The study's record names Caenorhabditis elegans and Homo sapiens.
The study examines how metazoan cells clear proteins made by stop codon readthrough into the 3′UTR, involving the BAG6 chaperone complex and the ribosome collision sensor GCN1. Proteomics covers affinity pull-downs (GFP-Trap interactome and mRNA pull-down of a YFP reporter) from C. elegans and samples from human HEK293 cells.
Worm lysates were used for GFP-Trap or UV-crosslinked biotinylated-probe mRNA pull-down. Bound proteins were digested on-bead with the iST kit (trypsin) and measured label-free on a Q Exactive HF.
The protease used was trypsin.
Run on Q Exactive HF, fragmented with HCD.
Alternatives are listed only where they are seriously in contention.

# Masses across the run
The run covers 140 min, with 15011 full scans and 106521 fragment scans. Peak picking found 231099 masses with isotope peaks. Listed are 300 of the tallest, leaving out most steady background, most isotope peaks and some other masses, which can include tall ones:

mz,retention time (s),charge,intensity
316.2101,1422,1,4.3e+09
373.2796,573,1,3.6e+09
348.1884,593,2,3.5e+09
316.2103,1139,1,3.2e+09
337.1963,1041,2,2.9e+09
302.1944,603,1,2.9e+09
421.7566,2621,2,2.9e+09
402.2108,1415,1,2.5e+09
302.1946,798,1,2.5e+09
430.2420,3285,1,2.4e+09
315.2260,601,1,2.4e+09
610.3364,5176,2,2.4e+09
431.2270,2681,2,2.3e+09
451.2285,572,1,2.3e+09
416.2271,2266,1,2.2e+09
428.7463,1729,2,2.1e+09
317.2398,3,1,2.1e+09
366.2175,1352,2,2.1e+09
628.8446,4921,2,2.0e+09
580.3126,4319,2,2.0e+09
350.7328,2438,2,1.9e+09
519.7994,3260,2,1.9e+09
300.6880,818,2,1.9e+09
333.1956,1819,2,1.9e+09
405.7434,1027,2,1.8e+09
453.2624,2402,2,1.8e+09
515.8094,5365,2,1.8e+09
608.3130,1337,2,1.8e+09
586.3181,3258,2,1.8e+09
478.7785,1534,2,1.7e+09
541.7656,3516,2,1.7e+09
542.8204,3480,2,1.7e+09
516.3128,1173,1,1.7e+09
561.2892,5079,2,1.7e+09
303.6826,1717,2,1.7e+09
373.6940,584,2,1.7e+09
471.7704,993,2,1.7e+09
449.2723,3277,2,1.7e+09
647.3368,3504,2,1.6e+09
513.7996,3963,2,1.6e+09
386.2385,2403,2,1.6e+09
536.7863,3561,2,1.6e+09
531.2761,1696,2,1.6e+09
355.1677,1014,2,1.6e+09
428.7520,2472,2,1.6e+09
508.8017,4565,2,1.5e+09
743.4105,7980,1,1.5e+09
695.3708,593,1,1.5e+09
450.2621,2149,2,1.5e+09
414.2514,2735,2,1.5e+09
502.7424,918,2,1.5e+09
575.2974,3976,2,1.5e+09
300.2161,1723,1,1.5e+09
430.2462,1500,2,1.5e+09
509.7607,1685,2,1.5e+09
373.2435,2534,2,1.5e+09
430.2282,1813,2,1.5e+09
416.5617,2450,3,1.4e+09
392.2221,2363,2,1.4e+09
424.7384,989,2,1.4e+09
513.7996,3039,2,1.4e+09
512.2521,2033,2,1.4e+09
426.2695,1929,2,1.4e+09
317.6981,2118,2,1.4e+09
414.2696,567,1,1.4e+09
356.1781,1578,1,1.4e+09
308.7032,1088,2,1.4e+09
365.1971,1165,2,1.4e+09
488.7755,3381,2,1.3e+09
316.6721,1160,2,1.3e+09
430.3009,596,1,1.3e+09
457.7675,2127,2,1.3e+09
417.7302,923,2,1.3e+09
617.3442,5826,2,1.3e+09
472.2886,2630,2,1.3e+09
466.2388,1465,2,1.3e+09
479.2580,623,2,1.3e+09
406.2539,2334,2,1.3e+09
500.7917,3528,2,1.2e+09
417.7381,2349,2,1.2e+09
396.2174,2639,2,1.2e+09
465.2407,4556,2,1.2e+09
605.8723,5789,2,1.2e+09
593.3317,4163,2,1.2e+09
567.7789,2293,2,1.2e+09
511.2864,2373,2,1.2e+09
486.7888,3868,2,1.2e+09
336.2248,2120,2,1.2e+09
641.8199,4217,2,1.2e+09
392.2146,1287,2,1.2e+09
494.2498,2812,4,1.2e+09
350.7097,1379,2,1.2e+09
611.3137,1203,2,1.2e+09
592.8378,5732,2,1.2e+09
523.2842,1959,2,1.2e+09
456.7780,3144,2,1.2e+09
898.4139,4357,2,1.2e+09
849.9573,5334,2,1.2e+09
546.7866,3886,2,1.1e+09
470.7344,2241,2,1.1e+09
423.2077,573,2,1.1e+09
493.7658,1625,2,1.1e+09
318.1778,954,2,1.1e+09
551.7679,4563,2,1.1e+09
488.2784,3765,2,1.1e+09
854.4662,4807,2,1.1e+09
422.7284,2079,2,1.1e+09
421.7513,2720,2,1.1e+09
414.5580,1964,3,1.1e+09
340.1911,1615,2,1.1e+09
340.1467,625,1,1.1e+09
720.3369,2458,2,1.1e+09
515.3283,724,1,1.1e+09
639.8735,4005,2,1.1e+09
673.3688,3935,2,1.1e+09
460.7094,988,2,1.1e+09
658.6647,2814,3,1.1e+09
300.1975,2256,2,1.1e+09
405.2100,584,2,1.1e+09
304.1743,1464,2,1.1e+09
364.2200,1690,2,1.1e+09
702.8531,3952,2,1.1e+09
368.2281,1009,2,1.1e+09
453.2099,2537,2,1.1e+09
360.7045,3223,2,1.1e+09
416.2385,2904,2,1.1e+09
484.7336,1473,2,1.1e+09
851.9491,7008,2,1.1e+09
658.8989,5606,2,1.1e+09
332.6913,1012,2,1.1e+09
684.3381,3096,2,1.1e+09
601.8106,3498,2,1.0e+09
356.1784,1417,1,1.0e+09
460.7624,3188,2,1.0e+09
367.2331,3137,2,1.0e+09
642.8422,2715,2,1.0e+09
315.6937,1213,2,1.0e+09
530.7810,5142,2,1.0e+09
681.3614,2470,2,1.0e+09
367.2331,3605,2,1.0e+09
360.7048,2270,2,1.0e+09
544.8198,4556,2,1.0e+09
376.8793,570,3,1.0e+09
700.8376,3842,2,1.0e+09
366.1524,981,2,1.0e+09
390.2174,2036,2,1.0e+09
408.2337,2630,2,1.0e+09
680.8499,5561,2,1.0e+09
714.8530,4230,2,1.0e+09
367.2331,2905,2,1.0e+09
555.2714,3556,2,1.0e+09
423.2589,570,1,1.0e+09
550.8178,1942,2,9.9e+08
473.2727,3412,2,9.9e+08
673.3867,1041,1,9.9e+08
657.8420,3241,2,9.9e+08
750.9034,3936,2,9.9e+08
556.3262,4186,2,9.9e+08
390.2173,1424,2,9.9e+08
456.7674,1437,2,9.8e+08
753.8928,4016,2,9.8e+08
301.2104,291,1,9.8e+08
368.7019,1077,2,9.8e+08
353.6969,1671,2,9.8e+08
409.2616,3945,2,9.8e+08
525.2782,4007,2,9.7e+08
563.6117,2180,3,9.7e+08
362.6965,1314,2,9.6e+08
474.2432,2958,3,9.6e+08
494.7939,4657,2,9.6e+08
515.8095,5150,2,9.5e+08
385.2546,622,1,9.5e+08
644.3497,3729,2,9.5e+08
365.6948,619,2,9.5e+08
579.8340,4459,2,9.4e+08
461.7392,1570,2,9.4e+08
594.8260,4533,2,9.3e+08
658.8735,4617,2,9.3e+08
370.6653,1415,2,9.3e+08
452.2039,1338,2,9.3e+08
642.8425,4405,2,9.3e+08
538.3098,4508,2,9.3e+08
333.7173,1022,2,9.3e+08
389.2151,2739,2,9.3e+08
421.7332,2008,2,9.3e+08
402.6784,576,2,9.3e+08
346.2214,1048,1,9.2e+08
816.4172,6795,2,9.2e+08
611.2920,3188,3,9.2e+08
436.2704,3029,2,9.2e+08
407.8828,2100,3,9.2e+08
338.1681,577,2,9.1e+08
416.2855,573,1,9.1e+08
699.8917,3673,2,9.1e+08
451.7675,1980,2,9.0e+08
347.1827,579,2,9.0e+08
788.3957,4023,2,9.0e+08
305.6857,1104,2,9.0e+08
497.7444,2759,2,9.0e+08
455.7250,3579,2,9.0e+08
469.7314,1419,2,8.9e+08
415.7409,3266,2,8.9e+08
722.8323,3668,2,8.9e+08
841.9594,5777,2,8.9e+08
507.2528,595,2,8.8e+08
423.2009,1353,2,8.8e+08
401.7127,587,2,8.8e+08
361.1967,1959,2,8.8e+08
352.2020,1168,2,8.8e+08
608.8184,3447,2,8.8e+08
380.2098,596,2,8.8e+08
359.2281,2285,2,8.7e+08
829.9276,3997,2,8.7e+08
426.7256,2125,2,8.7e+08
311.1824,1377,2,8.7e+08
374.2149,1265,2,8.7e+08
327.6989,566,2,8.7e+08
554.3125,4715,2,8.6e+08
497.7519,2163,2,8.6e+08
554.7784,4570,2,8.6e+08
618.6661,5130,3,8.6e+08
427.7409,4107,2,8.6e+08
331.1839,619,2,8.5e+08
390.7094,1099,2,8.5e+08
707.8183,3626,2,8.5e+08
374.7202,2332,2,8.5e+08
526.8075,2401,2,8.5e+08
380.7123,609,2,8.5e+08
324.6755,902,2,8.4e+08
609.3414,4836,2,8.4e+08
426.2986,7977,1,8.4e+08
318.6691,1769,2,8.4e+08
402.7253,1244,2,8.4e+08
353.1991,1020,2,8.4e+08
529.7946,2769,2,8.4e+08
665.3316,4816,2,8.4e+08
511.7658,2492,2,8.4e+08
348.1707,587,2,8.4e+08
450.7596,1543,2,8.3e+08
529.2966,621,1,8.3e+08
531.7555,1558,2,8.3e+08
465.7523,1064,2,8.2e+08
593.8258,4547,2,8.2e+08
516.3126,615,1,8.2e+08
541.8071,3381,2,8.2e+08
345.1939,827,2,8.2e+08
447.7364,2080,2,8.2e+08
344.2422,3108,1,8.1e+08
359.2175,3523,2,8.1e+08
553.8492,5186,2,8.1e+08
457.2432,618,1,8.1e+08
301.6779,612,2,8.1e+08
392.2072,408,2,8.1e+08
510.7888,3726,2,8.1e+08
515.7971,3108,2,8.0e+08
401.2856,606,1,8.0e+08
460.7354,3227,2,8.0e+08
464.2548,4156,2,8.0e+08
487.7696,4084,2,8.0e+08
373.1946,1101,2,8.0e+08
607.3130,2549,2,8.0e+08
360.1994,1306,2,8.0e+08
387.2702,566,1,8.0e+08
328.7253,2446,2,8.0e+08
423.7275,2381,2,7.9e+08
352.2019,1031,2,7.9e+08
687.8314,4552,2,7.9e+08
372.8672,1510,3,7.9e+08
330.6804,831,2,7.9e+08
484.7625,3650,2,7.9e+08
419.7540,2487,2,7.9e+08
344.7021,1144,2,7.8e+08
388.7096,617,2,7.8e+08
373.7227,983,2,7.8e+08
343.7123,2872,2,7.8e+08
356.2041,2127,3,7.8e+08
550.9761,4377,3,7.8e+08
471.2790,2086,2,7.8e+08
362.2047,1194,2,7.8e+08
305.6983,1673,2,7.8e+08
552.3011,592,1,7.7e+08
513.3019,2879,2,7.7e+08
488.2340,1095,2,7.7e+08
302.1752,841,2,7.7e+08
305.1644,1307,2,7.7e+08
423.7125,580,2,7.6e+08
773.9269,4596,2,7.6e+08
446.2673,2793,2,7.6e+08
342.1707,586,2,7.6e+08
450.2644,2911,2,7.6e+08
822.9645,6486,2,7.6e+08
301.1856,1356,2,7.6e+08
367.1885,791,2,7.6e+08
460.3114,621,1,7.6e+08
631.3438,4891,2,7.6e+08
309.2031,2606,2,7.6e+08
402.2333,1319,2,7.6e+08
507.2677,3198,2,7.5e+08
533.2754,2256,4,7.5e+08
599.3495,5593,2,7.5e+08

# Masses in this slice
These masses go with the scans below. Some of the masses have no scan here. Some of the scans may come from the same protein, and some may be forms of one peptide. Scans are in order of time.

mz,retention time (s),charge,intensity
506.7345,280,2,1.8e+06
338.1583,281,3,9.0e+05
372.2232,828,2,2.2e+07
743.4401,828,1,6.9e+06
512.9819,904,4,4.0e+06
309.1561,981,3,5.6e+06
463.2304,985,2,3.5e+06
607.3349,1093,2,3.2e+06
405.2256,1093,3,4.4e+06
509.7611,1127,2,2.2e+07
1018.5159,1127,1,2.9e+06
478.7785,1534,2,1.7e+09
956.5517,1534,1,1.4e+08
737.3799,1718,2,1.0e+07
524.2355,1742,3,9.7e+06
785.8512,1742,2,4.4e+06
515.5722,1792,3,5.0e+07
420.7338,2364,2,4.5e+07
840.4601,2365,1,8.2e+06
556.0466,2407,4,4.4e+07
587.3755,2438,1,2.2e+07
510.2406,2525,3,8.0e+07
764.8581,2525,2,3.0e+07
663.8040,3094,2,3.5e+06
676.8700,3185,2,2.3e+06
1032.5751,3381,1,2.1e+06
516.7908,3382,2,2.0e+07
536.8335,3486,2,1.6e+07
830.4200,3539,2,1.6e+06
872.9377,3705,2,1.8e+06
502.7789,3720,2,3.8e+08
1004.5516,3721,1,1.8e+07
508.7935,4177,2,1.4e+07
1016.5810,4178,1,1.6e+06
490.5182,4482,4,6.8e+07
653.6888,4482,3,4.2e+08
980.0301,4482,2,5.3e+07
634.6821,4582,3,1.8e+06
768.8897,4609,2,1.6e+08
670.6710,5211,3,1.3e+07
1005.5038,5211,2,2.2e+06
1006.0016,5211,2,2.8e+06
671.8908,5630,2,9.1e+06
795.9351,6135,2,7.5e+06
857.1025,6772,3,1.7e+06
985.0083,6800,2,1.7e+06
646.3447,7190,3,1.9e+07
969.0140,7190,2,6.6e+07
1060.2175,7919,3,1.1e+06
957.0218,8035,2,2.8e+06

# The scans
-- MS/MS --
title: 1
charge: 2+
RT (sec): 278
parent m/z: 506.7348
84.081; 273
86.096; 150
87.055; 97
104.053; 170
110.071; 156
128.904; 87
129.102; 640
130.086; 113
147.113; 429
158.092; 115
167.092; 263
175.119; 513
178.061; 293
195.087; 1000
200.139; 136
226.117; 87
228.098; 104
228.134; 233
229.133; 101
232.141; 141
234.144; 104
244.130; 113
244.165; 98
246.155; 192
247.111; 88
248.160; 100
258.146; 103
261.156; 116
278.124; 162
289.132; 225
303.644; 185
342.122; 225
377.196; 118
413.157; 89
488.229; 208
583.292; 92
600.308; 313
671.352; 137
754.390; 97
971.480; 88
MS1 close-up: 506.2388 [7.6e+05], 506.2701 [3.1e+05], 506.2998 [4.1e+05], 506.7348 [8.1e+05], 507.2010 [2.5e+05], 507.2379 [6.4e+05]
Proposed peptide: GHM[+15.9949]APAGNNK, probability 0.99
What each peak is:
ion	m/z
imm K-NH3	84.081
imm N	87.055
imm M	104.053
imm H	110.071
y1-H2O	129.102
y1-NH3	130.086
y1	147.113
a2	167.092
b2	195.087
internal PAG	226.117
y2-NH3	244.130
y2	261.156
b3-CH4SO	278.124
b3	342.122
b4	413.157
y6	600.308
y7	671.352

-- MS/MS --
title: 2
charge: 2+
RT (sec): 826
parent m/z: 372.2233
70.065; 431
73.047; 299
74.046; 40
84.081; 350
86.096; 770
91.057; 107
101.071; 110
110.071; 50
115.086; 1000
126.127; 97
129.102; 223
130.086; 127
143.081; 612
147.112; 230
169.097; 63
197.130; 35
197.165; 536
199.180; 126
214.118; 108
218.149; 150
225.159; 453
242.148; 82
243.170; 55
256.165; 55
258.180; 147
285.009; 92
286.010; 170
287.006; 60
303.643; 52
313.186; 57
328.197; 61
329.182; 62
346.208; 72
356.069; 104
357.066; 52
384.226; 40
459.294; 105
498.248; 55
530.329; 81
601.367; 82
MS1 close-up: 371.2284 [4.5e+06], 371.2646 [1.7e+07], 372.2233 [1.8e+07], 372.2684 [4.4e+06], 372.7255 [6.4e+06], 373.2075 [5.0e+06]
Proposed peptide: AAAALQAK, probability 0.99
What each peak is:
ion	m/z
imm K-NH3	84.081
imm L/I	86.096
imm Q	101.071
a2	115.086
y1-H2O	129.102
y1-NH3	130.086
b2	143.081
y1	147.112
b3	214.118
y2	218.149
internal LQ	242.148
internal AAL	256.165
internal ALQ	313.186
y3-H2O	328.197
y3-NH3	329.182
y3	346.208
internal AALQ	384.226
y4	459.294
y5	530.329
y6	601.367

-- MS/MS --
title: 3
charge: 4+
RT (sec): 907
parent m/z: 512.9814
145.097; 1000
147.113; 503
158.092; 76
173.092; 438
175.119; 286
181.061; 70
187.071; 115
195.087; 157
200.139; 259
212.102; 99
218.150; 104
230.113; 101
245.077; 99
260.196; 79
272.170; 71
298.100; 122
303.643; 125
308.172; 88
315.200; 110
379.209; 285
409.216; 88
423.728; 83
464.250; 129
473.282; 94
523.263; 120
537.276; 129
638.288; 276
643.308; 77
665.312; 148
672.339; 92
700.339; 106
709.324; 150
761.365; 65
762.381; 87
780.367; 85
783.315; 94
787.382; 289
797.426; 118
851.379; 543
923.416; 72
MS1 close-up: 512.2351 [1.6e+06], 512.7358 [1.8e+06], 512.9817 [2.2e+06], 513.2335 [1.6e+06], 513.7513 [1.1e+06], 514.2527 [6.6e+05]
Proposed peptide: none found

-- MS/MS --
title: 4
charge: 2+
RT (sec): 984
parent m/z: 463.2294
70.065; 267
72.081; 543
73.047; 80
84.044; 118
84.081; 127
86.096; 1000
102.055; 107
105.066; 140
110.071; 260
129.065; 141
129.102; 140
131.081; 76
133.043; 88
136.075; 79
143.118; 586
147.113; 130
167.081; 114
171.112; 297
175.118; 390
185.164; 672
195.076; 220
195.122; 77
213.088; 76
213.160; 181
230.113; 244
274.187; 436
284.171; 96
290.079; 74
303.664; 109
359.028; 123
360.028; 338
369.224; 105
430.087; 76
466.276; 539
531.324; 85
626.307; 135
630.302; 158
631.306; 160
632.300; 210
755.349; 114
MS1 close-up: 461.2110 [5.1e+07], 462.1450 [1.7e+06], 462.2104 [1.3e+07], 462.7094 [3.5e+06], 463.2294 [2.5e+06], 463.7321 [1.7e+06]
Proposed peptide: AVEC[+57.0215]PPPR, probability 0.99
What each peak is:
ion	m/z
imm P	70.065
imm V	72.081
imm E-H2O	84.044
imm E	102.055
imm C(cam)	133.043
a2	143.118
b2	171.112
y1	175.118
y3	369.224
y4	466.276
y5	626.307
y6	755.349

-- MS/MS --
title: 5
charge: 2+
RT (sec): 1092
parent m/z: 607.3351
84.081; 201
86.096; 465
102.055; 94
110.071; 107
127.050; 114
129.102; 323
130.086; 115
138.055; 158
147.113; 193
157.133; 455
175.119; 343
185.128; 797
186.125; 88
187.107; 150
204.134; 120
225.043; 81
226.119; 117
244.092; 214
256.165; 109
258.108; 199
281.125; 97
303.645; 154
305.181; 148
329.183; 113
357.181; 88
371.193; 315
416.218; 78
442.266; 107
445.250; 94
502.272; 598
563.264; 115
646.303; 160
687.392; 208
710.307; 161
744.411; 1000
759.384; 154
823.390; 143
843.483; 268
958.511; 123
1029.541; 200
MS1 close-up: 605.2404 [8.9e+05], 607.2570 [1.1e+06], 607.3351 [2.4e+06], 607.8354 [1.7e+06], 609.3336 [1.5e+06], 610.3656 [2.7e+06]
Proposed peptide: LAADVGK[+57.0215]GAAQR, probability 0.90
What each peak is:
ion	m/z
imm L/I	86.096
a2	157.133
y1	175.119
b2	185.128
b3	256.165
internal AAD	258.108
b4	371.193
y4	445.250
y5	502.272
y6	687.392
y7	744.411
y8	843.483
y9	958.511
y10	1029.541

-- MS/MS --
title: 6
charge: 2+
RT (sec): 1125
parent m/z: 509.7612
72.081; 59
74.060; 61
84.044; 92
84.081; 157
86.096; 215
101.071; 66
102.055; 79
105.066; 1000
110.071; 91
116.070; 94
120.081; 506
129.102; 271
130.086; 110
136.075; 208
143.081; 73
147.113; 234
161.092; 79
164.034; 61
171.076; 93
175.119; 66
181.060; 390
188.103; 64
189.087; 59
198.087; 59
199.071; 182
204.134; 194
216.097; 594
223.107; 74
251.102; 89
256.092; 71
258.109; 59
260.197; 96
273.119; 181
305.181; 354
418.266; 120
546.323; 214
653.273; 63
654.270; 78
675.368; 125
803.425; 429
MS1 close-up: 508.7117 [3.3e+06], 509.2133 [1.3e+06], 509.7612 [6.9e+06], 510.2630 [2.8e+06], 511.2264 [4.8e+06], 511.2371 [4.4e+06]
Proposed peptide: SQGAEGALTGK, probability 0.99
What each peak is:
ion	m/z
imm T	74.060
imm E-H2O	84.044
imm K-NH3	84.081
imm L/I	86.096
imm Q	101.071
imm E	102.055
y1-H2O	129.102
y1-NH3	130.086
y1	147.113
a2	188.103
b2-H2O	198.087
b2-NH3	199.071
y2	204.134
b2	216.097
b3-NH3	256.092
internal GAE	258.109
b3	273.119
y3	305.181
y4	418.266
y6	546.323
y7	675.368
y9	803.425

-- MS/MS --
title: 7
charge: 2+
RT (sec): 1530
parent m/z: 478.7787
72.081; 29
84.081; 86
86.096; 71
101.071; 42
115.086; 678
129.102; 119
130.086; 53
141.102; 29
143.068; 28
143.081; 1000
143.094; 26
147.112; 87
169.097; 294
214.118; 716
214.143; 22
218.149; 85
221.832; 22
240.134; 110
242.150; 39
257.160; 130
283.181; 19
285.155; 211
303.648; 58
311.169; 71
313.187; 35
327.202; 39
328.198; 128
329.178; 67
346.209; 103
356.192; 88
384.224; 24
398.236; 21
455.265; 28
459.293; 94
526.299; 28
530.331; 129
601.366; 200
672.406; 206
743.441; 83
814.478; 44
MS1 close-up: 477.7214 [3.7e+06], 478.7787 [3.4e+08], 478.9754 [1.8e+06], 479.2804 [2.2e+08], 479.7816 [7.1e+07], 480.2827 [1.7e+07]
Against scan 2, the neutral mass is about 213.11 Da heavier. The peaks in common include scan 2's b2, b3, y1, y2, y3, y4, y5 and y6.
Proposed peptide: AAAAAAALQAK, probability 0.99
What each peak is:
ion	m/z
imm K-NH3	84.081
imm L/I	86.096
imm Q	101.071
a2	115.086
y1-H2O	129.102
y1-NH3	130.086
b2	143.081
y1	147.112
b3	214.118
y2	218.149
internal LQ	242.150
a4	257.160
b4	285.155
internal ALQ	313.187
internal AAAL	327.202
y3-H2O	328.198
y3-NH3	329.178
y3	346.209
b5	356.192
internal AALQ	384.224
y4	459.293
y5	530.331
y6	601.366
y7	672.406
y8	743.441
y9	814.478

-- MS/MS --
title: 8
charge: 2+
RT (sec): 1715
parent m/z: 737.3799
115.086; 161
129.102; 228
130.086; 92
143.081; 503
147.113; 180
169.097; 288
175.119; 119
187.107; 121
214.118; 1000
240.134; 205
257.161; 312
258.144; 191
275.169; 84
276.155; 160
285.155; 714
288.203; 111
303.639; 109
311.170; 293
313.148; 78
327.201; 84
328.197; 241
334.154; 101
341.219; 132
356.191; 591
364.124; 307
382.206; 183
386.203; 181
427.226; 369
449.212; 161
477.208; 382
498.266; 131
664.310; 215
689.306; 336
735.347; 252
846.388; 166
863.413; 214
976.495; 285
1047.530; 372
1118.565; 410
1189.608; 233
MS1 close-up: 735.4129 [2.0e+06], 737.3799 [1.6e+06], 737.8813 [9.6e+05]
Compared with scan 7, this peptide measures about 517.20 Da heavier. Shared peaks include that scan's b2, b3, b4, b5 and y1. Moved by the same mass: that scan's y2 to 735.347 (y6 here), y3 to 863.413 (y7 here), y4 to 976.495 (y8 here), y5 to 1047.530 (y9 here), y6 to 1118.565 (y10 here).
Proposed peptide: AAAAAAALQAK[+58.0055]SDEK, probability 0.70
What each peak is:
ion	m/z
a2	115.086
y1-H2O	129.102
y1-NH3	130.086
b2	143.081
y1	147.113
b3	214.118
a4	257.161
y2-H2O	258.144
y2	276.155
b4	285.155
internal AAAL	327.201
a5	328.197
b5	356.191
internal QAK[+58.0055]	386.203
b6	427.226
b7	498.266
y5	664.310
y6	735.347
y7-NH3	846.388
y7	863.413
y8	976.495
y9	1047.530
y10	1118.565
y11	1189.608

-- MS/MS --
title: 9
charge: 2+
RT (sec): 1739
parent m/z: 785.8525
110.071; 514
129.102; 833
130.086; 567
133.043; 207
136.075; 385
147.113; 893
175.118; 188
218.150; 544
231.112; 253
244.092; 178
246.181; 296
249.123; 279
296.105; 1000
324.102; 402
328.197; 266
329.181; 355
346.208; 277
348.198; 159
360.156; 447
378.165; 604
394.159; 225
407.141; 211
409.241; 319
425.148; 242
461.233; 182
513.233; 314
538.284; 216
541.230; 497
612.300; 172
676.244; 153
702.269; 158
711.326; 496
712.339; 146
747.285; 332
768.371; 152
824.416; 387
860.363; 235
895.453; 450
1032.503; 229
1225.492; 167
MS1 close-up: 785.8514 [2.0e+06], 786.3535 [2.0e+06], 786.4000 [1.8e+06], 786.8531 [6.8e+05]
Proposed peptide: C[+57.0215]YTNHALSYDQAK, probability 0.99
What each peak is:
ion	m/z
imm H	110.071
y1-H2O	129.102
y1-NH3	130.086
a1	133.043
imm Y	136.075
y1	147.113
y2	218.150
internal DQ	244.092
a2	296.105
b2	324.102
y3-H2O	328.197
y3-NH3	329.181
y3	346.208
b3-H2O	407.141
b3	425.148
y4	461.233
b5	676.244
y6	711.326
b6	747.285
y7	824.416
b7	860.363
y8	895.453
y9	1032.503
b10	1225.492

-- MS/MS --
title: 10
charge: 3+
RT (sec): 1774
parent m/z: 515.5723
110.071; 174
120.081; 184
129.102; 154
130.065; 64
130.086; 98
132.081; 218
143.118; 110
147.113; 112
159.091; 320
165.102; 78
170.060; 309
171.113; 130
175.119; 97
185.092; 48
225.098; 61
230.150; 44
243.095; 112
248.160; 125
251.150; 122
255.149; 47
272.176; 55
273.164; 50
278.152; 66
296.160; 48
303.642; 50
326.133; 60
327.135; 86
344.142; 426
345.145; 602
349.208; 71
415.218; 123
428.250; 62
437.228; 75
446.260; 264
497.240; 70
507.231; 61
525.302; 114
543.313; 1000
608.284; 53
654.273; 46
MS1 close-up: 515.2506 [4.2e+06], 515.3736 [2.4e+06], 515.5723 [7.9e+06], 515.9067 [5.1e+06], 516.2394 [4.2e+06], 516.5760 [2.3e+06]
Proposed peptide: WLHSM[+15.9949]TDDPPTTK, probability 0.99
What each peak is:
ion	m/z
imm H	110.071
y1-H2O	129.102
y1-NH3	130.086
y1	147.113
imm W	159.091
internal HS	225.098
y2-H2O	230.150
y2	248.160
internal LH	251.150
a2	272.176
internal PPT-H2O	278.152
internal PPT	296.160
y3	349.208
y4-H2O	428.250
b3	437.228
y4	446.260
y5-H2O	525.302
y5	543.313

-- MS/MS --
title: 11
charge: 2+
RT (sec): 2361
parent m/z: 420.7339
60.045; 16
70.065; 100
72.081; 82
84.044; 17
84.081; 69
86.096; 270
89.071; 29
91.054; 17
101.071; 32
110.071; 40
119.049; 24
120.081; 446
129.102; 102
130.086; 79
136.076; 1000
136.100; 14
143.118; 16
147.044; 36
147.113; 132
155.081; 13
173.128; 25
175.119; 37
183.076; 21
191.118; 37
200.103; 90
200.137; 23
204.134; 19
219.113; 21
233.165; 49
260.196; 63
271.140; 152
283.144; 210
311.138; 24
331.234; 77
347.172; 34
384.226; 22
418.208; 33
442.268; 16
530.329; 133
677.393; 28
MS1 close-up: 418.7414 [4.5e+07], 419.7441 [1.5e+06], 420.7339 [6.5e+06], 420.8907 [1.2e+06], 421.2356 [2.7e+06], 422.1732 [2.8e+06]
Proposed peptide: YFAQALK, probability 0.99
What each peak is:
ion	m/z
imm Q-NH3	84.044
imm K-NH3	84.081
imm L/I	86.096
imm Q	101.071
imm F	120.081
y1-H2O	129.102
y1-NH3	130.086
imm Y	136.076
y1	147.113
internal FA-CO	191.118
internal AQ	200.103
internal FA	219.113
y2	260.196
internal AQA	271.140
a2	283.144
b2	311.138
y3	331.234
internal FAQ	347.172
internal AQAL	384.226
internal FAQA	418.208
y4-NH3	442.268
y5	530.329
y6	677.393

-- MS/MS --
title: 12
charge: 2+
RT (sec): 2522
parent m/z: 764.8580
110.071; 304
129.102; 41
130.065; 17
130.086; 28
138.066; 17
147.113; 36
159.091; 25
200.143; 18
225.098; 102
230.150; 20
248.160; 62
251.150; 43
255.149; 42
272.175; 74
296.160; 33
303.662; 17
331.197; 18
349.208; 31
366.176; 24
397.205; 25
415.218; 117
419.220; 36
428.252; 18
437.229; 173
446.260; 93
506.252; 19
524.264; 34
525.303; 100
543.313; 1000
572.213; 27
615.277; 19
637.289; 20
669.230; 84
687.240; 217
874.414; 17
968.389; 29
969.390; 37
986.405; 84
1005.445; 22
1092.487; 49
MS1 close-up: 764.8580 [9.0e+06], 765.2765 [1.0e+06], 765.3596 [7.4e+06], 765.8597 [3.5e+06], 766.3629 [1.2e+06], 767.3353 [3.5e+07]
Against scan 10, the neutral mass is about 15.99 Da lighter. Recurring here: scan 10's b3, y1, y2, y3, y4 and y5.
Proposed peptide: WLHSMTDDPPTTK, probability 0.99
What each peak is:
ion	m/z
imm H	110.071
y1-H2O	129.102
y1-NH3	130.086
y1	147.113
imm W	159.091
internal HS	225.098
y2-H2O	230.150
y2	248.160
internal LH	251.150
a2	272.175
internal PPT	296.160
y3-H2O	331.197
y3	349.208
internal PPTT	397.205
b3-H2O	419.220
y4-H2O	428.252
b3	437.229
y4	446.260
b4-H2O	506.252
b4	524.264
y5-H2O	525.303
y5	543.313
y11^2	615.277
b5-H2O	637.289
y8	874.414
b8-H2O	968.389
b8	986.405
y10	1092.487

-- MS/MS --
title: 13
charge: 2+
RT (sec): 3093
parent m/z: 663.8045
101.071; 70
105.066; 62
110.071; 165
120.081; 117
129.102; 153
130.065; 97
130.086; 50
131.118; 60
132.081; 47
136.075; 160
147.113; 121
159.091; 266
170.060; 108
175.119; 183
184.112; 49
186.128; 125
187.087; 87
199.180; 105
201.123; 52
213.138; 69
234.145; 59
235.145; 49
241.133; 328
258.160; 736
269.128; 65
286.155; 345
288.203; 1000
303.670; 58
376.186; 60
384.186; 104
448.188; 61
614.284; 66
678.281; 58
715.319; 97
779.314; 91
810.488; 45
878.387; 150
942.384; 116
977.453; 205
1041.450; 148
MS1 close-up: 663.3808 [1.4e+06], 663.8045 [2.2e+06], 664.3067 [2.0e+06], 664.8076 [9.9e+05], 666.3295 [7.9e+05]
Proposed peptide: WVVYTTEM[+15.9949]N[-17.0265]GK, probability 0.75
What each peak is:
ion	m/z
y1-H2O	129.102
y1-NH3	130.086
imm Y	136.075
y1	147.113
imm W	159.091
a2	258.160
b2	286.155
y4-CH4SO	384.186
y4	448.188
y6	678.281
y7	779.314
y8-CH4SO	878.387
y8	942.384
y9-CH4SO	977.453
y9	1041.450

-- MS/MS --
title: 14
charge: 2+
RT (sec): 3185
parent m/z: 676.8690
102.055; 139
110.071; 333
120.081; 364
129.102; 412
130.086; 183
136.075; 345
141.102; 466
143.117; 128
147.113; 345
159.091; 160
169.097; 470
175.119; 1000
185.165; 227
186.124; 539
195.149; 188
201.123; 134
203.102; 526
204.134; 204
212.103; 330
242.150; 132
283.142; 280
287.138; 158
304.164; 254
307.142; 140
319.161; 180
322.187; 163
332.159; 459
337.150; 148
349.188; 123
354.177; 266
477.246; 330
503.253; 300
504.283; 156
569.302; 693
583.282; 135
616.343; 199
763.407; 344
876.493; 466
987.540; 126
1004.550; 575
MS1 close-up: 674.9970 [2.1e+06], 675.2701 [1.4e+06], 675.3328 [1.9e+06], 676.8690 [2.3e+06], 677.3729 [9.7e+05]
Proposed peptide: YK[+57.0215]QLFLGGVDR, probability 0.70
What each peak is:
ion	m/z
imm F	120.081
imm Y	136.075
y1	175.119
b2-NH3	332.159
b2	349.188
b3	477.246
y5	503.253
y6	616.343
y7	763.407
y8	876.493
y9-NH3	987.540
y9	1004.550

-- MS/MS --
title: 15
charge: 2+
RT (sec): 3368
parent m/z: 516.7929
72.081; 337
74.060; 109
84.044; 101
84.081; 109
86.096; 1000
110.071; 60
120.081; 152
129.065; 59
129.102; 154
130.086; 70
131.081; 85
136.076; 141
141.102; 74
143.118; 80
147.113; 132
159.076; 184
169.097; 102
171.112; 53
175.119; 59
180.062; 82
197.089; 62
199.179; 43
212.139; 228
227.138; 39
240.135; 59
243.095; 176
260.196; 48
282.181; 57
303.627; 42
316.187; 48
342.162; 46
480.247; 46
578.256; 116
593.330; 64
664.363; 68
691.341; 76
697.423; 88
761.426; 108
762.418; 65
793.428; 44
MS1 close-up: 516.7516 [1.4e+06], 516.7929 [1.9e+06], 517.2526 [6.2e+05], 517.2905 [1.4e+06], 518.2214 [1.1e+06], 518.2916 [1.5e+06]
Proposed peptide: SALPALVM[+15.9949]SK, probability 0.99
What each peak is:
ion	m/z
imm V	72.081
imm K-NH3	84.081
imm L/I	86.096
y1-H2O	129.102
y1-NH3	130.086
a2	131.081
internal PA-CO	141.102
y1	147.113
b2	159.076
internal PA	169.097
internal ALP	282.181
y4	480.247
y5	593.330
y6	664.363
y7-CH4SO	697.423
y7	761.426

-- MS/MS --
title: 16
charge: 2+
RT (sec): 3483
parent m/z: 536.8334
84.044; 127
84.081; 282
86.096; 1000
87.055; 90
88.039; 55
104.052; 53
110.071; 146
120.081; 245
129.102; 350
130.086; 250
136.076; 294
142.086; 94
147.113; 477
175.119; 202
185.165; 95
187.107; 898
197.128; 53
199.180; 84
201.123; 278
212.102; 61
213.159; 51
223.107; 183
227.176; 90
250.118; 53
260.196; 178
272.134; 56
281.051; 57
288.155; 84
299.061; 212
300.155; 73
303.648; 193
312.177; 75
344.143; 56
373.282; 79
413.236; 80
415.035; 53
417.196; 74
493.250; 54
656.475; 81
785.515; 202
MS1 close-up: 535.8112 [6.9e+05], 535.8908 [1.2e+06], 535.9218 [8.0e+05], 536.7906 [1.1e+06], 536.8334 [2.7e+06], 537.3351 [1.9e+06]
Proposed peptide: TK[+58.0055]EAVLLLK, probability 0.75
What each peak is:
ion	m/z
imm E-H2O	84.044
imm K-NH3	84.081
imm L/I	86.096
y1-H2O	129.102
y1-NH3	130.086
y1	147.113
y2	260.196
b2	288.155
internal EAV	300.155
y3	373.282
internal EAVL	413.236
b3	417.196
y6	656.475
y7	785.515

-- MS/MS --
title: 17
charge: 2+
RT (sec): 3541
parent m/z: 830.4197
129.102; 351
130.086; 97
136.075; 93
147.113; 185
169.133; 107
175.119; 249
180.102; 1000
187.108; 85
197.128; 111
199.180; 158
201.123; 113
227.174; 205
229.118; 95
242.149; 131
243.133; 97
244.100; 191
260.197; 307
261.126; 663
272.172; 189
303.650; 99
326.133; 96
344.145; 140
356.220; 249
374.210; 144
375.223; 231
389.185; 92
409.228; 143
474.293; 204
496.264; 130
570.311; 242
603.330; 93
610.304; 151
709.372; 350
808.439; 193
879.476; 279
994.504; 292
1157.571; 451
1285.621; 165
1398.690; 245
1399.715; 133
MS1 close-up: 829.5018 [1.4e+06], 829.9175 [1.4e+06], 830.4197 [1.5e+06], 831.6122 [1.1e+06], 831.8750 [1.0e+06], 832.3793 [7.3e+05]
Proposed peptide: LM[+15.9949]LQYDAVVNSPHR selected as M+1, probability 0.99
What each peak is:
ion	m/z
imm Y	136.075
y1	175.119
b2-CH4SO	197.128
internal LQ	242.149
b2	261.126
b3	374.210
internal M[+15.9949]LQ	389.185
y3	409.228
y4	496.264
y5	610.304
y6	709.372
y7	808.439
y8	879.476
y9	994.504
y10	1157.571
y11	1285.621

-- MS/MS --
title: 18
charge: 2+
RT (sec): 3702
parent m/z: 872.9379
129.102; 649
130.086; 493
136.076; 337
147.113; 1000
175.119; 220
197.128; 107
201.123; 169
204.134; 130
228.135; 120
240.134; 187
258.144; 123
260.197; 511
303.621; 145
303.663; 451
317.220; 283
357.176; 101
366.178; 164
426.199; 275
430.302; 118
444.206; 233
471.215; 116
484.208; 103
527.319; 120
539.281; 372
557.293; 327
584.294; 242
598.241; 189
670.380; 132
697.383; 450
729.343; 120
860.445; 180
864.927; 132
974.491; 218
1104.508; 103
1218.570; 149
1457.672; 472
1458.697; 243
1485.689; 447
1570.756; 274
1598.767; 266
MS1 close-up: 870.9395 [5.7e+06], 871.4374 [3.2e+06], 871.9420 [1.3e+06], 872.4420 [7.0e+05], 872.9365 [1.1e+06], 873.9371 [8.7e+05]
Proposed peptide: RGPC[+57.0215]IIYNEDN[-17.0265]GIIK, probability 0.90
What each peak is:
ion	m/z
y1-H2O	129.102
y1-NH3	130.086
imm Y	136.076
y1	147.113
y2	260.197
y4	430.302
b4	471.215
y5	527.319
b5	584.294
b6	697.383
b7	860.445
b8	974.491
b10	1218.570
b13	1485.689
y14-H2O	1570.756
b14	1598.767

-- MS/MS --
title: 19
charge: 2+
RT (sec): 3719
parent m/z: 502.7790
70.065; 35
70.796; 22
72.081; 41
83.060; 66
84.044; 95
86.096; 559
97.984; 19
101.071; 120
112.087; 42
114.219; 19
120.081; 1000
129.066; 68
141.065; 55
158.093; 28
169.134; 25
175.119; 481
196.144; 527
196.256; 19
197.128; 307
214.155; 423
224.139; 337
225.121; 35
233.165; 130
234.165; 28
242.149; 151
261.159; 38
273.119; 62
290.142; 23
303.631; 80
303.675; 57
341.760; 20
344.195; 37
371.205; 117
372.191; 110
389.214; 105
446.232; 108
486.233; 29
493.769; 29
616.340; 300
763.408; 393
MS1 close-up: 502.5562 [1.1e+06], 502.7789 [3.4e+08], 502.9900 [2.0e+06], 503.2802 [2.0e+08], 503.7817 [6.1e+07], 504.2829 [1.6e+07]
Proposed peptide: QLFLGGVDR, probability 0.99
What each peak is:
ion	m/z
imm V	72.081
imm Q-NH3	84.044
imm L/I	86.096
a1	101.071
imm R-NH3	112.087
imm F	120.081
y1-NH3	158.093
y1	175.119
a2	214.155
b2-H2O	224.139
b2-NH3	225.121
internal LF-CO	233.165
b2	242.149
internal LF	261.159
y2-NH3	273.119
y2	290.142
b3-H2O	371.205
b3-NH3	372.191
b3	389.214
y4	446.232
y5-NH3	486.233
precursor-H2O^2	493.769
b6	616.340
y7	763.408

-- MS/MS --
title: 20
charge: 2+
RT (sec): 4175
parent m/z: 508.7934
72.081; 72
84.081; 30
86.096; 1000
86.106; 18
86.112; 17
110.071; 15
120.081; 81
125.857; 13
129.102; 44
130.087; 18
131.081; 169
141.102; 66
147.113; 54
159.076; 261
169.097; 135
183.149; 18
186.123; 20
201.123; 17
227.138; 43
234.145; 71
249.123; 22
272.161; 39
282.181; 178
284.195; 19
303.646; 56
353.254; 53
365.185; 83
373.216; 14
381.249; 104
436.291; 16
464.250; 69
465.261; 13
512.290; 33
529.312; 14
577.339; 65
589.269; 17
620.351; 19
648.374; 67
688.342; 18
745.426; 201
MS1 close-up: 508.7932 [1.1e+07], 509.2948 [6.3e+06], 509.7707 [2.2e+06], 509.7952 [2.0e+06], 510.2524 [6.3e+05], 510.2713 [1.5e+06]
Against scan 15, this peptide measures about 16.00 Da lighter. Shared peaks include that scan's b2 and y1. Shifted by that mass: that scan's y4 to 464.250, y5 to 577.339, y6 to 648.374, y7 to 745.426.
Proposed peptide: SALPALVMSK, probability 0.99
What each peak is:
ion	m/z
imm V	72.081
imm K-NH3	84.081
imm L/I	86.096
y1-H2O	129.102
y1-NH3	130.087
a2	131.081
internal PA-CO	141.102
y1	147.113
b2	159.076
internal PA	169.097
y2	234.145
b3	272.161
internal ALP	282.181
internal ALV	284.195
y3	365.185
y7^2	373.216
internal PALV	381.249
y4	464.250
internal PALVM	512.290
y5	577.339
y6	648.374
y7	745.426

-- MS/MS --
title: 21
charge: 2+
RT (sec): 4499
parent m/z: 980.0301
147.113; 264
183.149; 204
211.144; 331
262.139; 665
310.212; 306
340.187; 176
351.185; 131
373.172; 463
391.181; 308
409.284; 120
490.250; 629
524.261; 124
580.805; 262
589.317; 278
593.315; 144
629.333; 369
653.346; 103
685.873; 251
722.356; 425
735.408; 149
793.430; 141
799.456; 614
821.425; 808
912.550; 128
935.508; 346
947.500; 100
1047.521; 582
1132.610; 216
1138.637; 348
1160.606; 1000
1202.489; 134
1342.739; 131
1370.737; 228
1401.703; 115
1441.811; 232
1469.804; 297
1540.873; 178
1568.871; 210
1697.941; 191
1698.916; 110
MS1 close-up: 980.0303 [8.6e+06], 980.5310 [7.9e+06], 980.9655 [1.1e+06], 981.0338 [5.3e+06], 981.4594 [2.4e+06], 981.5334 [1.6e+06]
Proposed peptide: GHRIEEVPELPLVVEDK, probability 0.99
What each peak is:
ion	m/z
y1	147.113
internal LP-CO	183.149
internal LP	211.144
y2	262.139
internal PLV	310.212
internal PEL	340.187
b3	351.185
y3-H2O	373.172
y3	391.181
y4	490.250
b9^2	524.261
b10^2	580.805
y5	589.317
b5	593.315
b11^2	629.333
internal PLVVED	653.346
b12^2	685.873
b6	722.356
b13^2	735.408
a7	793.430
y7	799.456
b7	821.425
b9	1047.521
a10	1132.610
y10	1138.637
b10	1160.606
a12	1342.739
b12	1370.737
a13	1441.811
b13	1469.804
a14	1540.873
b14	1568.871

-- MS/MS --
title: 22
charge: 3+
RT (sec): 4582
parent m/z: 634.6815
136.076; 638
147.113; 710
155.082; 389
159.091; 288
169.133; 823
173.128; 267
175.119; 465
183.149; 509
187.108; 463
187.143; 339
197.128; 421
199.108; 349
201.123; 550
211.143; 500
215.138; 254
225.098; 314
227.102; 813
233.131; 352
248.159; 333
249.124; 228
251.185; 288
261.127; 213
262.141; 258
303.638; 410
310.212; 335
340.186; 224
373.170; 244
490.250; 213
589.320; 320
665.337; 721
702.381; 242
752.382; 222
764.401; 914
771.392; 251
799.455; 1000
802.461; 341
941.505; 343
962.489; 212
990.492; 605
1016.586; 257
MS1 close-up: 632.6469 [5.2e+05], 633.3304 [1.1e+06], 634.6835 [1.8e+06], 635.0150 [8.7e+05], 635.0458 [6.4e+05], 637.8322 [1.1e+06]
Against scan 21, the neutral mass is about 57.02 Da lighter. The peaks in common include that scan's y1, y2, y4, y5 and y7. Moved by the same mass: scan 21's b6 to 665.337 (b5 here), b7 to 764.401 (b6 here), b9 to 990.492 (b8 here).
Proposed peptide: HRIEEVPELPLVVEDK, probability 0.99
What each peak is:
ion	m/z
y1	147.113
y2	262.141
internal PLV	310.212
internal PEL	340.186
y3-H2O	373.170
y4	490.250
y5	589.320
b5	665.337
b6	764.401
y7	799.455
b8	990.492

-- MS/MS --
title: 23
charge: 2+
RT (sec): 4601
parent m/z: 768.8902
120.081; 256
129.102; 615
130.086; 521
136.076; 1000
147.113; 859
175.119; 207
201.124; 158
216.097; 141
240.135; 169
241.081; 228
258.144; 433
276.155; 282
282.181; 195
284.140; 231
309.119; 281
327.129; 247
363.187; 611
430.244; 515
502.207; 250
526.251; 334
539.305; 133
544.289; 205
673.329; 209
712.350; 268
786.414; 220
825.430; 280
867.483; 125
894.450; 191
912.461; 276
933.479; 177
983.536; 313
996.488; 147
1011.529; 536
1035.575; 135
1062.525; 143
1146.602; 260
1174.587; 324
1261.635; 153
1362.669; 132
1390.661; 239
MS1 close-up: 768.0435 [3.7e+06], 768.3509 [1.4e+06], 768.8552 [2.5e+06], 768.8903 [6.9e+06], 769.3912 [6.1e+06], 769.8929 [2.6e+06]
Proposed peptide: [+43.0058]-AC[+57.0215]ARPLISVYSEK, probability 0.85
What each peak is:
ion	m/z
y1-H2O	129.102
y1-NH3	130.086
imm Y	136.076
y1	147.113
internal IS	201.124
y2-H2O	258.144
y2	276.155
y3	363.187
b4	502.207
y4	526.251
b6	712.350
b7	825.430
b8-H2O	894.450
b8	912.461
a9	983.536
b9	1011.529
y9	1035.575
a10	1146.602
b10	1174.587
b11	1261.635
a12	1362.669
b12	1390.661

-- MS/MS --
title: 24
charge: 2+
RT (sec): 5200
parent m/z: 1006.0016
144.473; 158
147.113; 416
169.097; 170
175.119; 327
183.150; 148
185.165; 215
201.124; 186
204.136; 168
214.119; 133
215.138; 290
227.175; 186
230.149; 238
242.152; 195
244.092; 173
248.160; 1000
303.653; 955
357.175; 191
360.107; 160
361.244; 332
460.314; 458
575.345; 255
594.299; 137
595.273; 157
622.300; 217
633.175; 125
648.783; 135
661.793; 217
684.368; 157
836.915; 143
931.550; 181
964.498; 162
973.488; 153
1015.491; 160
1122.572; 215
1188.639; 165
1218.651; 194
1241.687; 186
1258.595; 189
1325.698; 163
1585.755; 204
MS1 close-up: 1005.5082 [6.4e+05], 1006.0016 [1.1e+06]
Proposed peptide: LQDQHM[+15.9949]FYSGVIDVITK selected as M+1, probability 0.99
What each peak is:
ion	m/z
y1	147.113
internal IT	215.138
y2-H2O	230.149
b2	242.152
internal QD	244.092
y2	248.160
b3	357.175
y3	361.244
y4	460.314
y5	575.345
a5	594.299
b5	622.300
b11^2	661.793
y9	931.550
y11	1241.687
b11-CH4SO	1258.595

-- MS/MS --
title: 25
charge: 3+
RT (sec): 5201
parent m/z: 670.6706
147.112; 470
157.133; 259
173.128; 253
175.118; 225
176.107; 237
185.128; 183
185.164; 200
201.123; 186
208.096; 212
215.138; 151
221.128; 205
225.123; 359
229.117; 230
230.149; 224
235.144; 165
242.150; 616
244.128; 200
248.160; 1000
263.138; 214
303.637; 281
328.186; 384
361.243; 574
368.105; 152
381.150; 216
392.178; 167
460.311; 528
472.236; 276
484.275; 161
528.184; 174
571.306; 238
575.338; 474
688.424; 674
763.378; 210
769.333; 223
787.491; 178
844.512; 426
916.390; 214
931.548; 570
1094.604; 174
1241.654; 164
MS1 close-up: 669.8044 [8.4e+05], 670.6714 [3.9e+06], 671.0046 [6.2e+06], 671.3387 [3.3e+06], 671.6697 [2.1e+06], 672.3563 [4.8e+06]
Proposed peptide: LQDQHM[+15.9949]FYSGVIDVITK, probability 0.99
What each peak is:
ion	m/z
y1	147.112
internal ID-CO	201.123
internal IT	215.138
b2-NH3	225.123
internal ID	229.117
y2-H2O	230.149
b2	242.150
internal SGV	244.128
y2	248.160
internal VID	328.186
y3	361.243
internal DQH	381.150
y4	460.311
internal DQHM[+15.9949]	528.184
y5	575.338
y6	688.424
y13^2	763.378
b6	769.333
y7	787.491
y8	844.512
b7	916.390
y9	931.548
y10	1094.604

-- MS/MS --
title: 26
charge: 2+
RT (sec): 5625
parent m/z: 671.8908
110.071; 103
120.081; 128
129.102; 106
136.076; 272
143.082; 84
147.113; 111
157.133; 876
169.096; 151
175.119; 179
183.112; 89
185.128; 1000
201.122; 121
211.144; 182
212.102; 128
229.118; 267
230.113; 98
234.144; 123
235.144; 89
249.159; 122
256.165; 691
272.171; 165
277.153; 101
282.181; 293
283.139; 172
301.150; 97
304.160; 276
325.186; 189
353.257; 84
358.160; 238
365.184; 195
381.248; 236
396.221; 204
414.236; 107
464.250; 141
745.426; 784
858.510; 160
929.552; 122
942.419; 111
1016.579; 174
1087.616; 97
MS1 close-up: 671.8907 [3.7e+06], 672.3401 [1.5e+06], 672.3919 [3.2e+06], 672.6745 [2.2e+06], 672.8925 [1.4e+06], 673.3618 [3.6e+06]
Against scan 20, this peptide measures about 326.19 Da heavier. Shared peaks include that scan's y1, y2, y3, y4 and y7.
Proposed peptide: ALAASALPALVMSK, probability 0.99
What each peak is:
ion	m/z
y1-H2O	129.102
internal AA	143.082
y1	147.113
a2	157.133
internal PA	169.096
b2	185.128
internal LP	211.144
internal AAS-H2O	212.102
internal AAS	230.113
y2	234.144
b3	256.165
internal ALP	282.181
internal AASA	301.150
y3	365.184
internal PALV	381.248
b5-H2O	396.221
b5	414.236
y4	464.250
y7	745.426
y8	858.510
y9	929.552
y10	1016.579
y11	1087.616

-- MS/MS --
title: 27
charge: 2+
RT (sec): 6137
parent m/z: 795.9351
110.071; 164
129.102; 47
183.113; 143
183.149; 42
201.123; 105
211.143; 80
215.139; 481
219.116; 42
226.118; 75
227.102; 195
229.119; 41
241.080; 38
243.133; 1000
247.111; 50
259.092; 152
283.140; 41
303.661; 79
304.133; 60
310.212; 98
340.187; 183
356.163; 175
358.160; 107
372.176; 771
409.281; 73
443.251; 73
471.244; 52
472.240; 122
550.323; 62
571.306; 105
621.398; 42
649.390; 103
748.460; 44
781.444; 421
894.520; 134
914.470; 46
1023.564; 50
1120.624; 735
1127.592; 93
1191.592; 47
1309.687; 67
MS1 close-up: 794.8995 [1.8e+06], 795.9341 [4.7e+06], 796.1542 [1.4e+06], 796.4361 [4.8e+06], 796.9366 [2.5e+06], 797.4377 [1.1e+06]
Proposed peptide: IEEVPELPLVVED[-18.0106]K, probability 0.90
What each peak is:
ion	m/z
y1-H2O	129.102
internal LP-CO	183.149
internal EV-CO	201.123
internal LP	211.143
a2	215.139
y2-H2O	226.118
y2-NH3	227.102
internal EV	229.119
internal EE-H2O	241.080
b2	243.133
internal EE	259.092
internal PLV	310.212
internal PEL	340.187
internal EEV	358.160
b3	372.176
internal PLVV	409.281
a4	443.251
b4	471.244
y4	472.240
internal PELPL	550.323
y5	571.306
internal PELPLV	649.390
y7	781.444
y8	894.520
y9	1023.564
y10	1120.624

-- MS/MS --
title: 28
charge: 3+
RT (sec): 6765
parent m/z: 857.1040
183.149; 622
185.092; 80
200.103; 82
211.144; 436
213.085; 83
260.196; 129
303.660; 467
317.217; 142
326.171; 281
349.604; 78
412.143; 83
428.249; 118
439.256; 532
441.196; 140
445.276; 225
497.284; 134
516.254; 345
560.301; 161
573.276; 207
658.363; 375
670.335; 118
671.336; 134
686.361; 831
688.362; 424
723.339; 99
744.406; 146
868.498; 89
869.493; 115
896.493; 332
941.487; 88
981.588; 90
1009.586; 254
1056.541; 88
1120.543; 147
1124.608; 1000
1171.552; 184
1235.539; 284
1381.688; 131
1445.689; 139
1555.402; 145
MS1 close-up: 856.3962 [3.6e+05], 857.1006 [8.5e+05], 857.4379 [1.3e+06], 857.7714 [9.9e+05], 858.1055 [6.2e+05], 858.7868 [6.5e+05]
Proposed peptide: RFPDGIPLLDPIDDM[+15.9949]GIQDQGLK, probability 0.99
What each peak is:
ion	m/z
internal IP-CO	183.149
internal PD-CO	185.092
internal IP	211.144
internal PD	213.085
y2	260.196
y3	317.217
internal LDP	326.171
y4-NH3	428.249
internal PLLD	439.256
internal DPID	441.196
y4	445.276
b4	516.254
y5	560.301
b5	573.276
a6	658.363
y6-NH3	671.336
b6	686.361
y6	688.362
y13^2	723.339
a8	868.498
b8	896.493
a9	981.588
b9	1009.586
y10	1120.543
b10	1124.608
y11-CH4SO	1171.552
y11	1235.539
y13-CH4SO	1381.688
y13	1445.689

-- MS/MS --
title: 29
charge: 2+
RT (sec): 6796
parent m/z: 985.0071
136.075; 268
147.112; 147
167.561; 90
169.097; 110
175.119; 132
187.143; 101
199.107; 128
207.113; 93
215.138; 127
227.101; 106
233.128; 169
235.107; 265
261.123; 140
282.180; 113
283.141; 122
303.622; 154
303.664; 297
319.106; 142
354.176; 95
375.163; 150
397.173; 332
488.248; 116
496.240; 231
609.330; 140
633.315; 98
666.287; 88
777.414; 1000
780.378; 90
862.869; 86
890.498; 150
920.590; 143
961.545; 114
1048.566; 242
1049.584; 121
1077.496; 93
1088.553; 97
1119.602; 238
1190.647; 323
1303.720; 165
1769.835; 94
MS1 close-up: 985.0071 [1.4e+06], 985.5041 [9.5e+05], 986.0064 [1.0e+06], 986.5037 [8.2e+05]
Proposed peptide: YAIC[+57.0215]SALAASALPALVM[+31.9898]SK, probability 0.85
What each peak is:
ion	m/z
imm Y	136.075
y1	147.112
internal PA	169.097
a2	207.113
b2	235.107
internal ALP	282.180
internal C[+57.0215]SA	319.106
y3	397.173
y4	496.240
y5	609.330
b6	666.287
y7	777.414
y8	890.498
y9	961.545
y10	1048.566
y11	1119.602
y12	1190.647
y13	1303.720

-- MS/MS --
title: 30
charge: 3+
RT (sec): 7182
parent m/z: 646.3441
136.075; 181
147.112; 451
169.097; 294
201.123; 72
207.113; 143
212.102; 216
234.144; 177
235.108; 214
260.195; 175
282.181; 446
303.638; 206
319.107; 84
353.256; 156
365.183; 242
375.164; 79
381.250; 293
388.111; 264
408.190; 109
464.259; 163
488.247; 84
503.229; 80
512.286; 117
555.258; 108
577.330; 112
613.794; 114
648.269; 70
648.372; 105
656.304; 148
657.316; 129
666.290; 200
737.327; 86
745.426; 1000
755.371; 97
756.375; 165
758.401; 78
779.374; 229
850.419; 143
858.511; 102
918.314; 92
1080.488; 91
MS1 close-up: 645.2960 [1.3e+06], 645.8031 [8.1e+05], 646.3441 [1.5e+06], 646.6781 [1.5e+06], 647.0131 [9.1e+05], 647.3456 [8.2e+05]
Relative to scan 29, this peptide measures about 31.99 Da lighter. Shared peaks include that scan's b2, b6 and y1. Moved by the same mass: scan 29's y3 to 365.183, y7 to 745.426, y8 to 858.511.
Proposed peptide: YAIC[+57.0215]SALAASALPALVMSK, probability 0.99
What each peak is:
ion	m/z
imm Y	136.075
y1	147.112
internal PA	169.097
a2	207.113
y2	234.144
b2	235.108
internal ALP	282.181
internal C[+57.0215]SA	319.107
y3	365.183
internal PALV	381.250
internal PALVM	512.286
y6	648.372
b6	666.290
y7	745.426
b7	779.374
y8	858.511

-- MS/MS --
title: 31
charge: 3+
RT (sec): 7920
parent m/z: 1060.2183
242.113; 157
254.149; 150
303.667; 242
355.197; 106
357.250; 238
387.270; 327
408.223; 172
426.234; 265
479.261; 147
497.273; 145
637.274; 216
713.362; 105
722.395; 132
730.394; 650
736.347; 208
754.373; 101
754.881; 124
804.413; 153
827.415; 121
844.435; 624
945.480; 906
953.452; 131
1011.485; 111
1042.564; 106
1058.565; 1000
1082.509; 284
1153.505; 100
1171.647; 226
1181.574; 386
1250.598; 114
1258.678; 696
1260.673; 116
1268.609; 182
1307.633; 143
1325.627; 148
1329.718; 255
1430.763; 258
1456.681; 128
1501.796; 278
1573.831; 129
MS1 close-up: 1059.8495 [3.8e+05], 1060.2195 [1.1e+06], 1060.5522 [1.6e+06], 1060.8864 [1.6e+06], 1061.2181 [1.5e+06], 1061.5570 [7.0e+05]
Proposed peptide: EC[+57.0215]PHIVFQAVSGPLAAATASILTNPMDVIR, probability 0.99
What each peak is:
ion	m/z
internal SGP	242.113
internal SGPL	355.197
y3	387.270
internal LTNP	426.234
b5	637.274
y6-NH3	713.362
internal PHIVFQ	722.395
y6	730.394
b6	736.347
y7	844.435
y8	945.480
y9	1058.565
b9	1082.509
y10	1171.647
b10	1181.574
b11-H2O	1250.598
y11	1258.678
b11	1268.609
b12	1325.627
y12	1329.718
y13	1430.763
y14	1501.796

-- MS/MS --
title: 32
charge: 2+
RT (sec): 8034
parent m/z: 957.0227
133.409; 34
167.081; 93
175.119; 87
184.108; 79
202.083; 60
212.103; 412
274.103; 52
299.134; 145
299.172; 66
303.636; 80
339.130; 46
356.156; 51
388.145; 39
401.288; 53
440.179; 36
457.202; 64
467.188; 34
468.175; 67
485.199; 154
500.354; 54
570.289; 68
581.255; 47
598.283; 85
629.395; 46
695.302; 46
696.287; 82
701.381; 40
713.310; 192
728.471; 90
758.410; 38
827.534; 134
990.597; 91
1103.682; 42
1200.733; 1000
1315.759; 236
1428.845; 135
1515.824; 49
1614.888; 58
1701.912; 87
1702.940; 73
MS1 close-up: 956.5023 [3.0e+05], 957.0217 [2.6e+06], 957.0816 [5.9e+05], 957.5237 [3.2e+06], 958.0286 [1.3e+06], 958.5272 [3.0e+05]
Proposed peptide: PNSGELDPLYVVEVLLR, probability 0.99
What each peak is:
ion	m/z
y1	175.119
a2	184.108
internal NS	202.083
b2	212.103
internal SGE	274.103
b3	299.134
b4-NH3	339.130
b4	356.156
internal NSGE	388.145
y3	401.288
a5	457.202
b5-H2O	467.188
b5-NH3	468.175
b5	485.199
y4	500.354
a6	570.289
b6-NH3	581.255
b6	598.283
y5	629.395
b7-H2O	695.302
b7-NH3	696.287
internal PLYVVE	701.381
b7	713.310
y6	728.471
y7	827.534
y8	990.597
y9	1103.682
y10	1200.733
y11	1315.759
y12	1428.845

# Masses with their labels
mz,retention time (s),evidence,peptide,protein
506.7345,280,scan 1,GHM[+15.9949]APAGNNK,EXOG
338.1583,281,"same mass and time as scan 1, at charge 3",GHM[+15.9949]APAGNNK,EXOG
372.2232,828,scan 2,AAAALQAK,RPL4
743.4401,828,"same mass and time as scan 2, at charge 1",AAAALQAK,RPL4
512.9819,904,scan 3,not assigned,-
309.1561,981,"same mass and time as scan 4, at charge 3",AVEC[+57.0215]PPPR,KARS1
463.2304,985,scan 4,AVEC[+57.0215]PPPR,KARS1
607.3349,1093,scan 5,LAADVGK[+57.0215]GAAQR,SLC25A4
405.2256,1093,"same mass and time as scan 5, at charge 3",LAADVGK[+57.0215]GAAQR,SLC25A4
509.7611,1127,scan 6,SQGAEGALTGK,EXOG
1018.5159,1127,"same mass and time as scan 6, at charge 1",SQGAEGALTGK,EXOG
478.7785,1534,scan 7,AAAAAAALQAK,RPL4
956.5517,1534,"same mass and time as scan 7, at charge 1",AAAAAAALQAK,RPL4
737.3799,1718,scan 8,AAAAAAALQAK[+58.0055]SDEK (uncertain),"RPL4, if the peptide is right"
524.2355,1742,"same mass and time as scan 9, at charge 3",C[+57.0215]YTNHALSYDQAK,EXOG
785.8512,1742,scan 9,C[+57.0215]YTNHALSYDQAK,EXOG
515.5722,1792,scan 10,WLHSM[+15.9949]TDDPPTTK,NDUFA12
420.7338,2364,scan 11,YFAQALK,EMC2
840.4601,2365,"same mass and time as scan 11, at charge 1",YFAQALK,EMC2
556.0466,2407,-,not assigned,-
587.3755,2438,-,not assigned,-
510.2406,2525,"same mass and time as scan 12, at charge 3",WLHSMTDDPPTTK,NDUFA12
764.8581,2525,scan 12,WLHSMTDDPPTTK,NDUFA12
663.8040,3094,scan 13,WVVYTTEM[+15.9949]N[-17.0265]GK (uncertain),"NDUFA12, if the peptide is right"
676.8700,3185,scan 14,YK[+57.0215]QLFLGGVDR (uncertain),"SLC25A4, if the peptide is right"
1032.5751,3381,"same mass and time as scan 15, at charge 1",SALPALVM[+15.9949]SK,RPL4
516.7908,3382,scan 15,SALPALVM[+15.9949]SK,RPL4
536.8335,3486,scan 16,TK[+58.0055]EAVLLLK (uncertain),"RPL4, if the peptide is right"
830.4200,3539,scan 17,LM[+15.9949]LQYDAVVNSPHR selected as M+1,SLC25A32
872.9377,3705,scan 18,RGPC[+57.0215]IIYNEDN[-17.0265]GIIK,RPL4
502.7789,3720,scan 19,QLFLGGVDR,SLC25A4
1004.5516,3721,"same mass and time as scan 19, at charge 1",QLFLGGVDR,SLC25A4
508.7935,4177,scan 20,SALPALVMSK,RPL4
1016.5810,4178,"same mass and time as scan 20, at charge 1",SALPALVMSK,RPL4
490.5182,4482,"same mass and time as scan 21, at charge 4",GHRIEEVPELPLVVEDK,RPL4
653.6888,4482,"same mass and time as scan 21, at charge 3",GHRIEEVPELPLVVEDK,RPL4
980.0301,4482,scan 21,GHRIEEVPELPLVVEDK,RPL4
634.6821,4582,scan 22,HRIEEVPELPLVVEDK,RPL4
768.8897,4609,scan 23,[+43.0058]-AC[+57.0215]ARPLISVYSEK,RPL4
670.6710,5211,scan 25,LQDQHM[+15.9949]FYSGVIDVITK,SLC25A32
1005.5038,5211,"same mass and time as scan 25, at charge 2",LQDQHM[+15.9949]FYSGVIDVITK,SLC25A32
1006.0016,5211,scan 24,LQDQHM[+15.9949]FYSGVIDVITK selected as M+1,SLC25A32
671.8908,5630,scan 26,ALAASALPALVMSK,RPL4
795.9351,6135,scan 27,IEEVPELPLVVED[-18.0106]K,RPL4
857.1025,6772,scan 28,RFPDGIPLLDPIDDM[+15.9949]GIQDQGLK,MTREX
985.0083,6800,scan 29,YAIC[+57.0215]SALAASALPALVM[+31.9898]SK,RPL4
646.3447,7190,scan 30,YAIC[+57.0215]SALAASALPALVMSK,RPL4
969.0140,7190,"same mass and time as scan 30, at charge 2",YAIC[+57.0215]SALAASALPALVMSK,RPL4
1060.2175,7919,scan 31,EC[+57.0215]PHIVFQAVSGPLAAATASILTNPMDVIR,SLC25A44
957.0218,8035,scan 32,PNSGELDPLYVVEVLLR,MTREX

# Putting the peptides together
- Scans 1, 6 and 9: 3 peptides of Nuclease EXOG, mitochondrial (EXOG, Q9Y2C4, Homo sapiens). These scans cover residues 41-51, 76-88 and 139-148 of its 368 residues.
- Scans 2, 7, 15, 18, 20, 21, 22, 23, 26, 27, 29 and 30: 10 peptides of Large ribosomal subunit protein uL4 (RPL4, P36578, Homo sapiens). These scans cover residues 2-14, 122-157, 205-219 and 354-364 of its 427 residues. Scans 8 and 16 may belong here too.
- Scans 5 and 19: 2 peptides of ADP/ATP translocase 1 (SLC25A4, P12235, Homo sapiens). These scans cover residues 97-105 and 141-152 of its 298 residues. Scan 14 may belong here too.
- Scans 17, 24 and 25: 2 peptides of Solute carrier family 25 member 32 (SLC25A32, Q9H2D1, Homo sapiens). These scans cover residues 148-161 and 252-268 of its 315 residues.
- Scans 28 and 32: 2 peptides of Exosome RNA helicase MTR4 (MTREX, P42285, Homo sapiens). These scans cover residues 685-701 and 769-791 of its 1042 residues.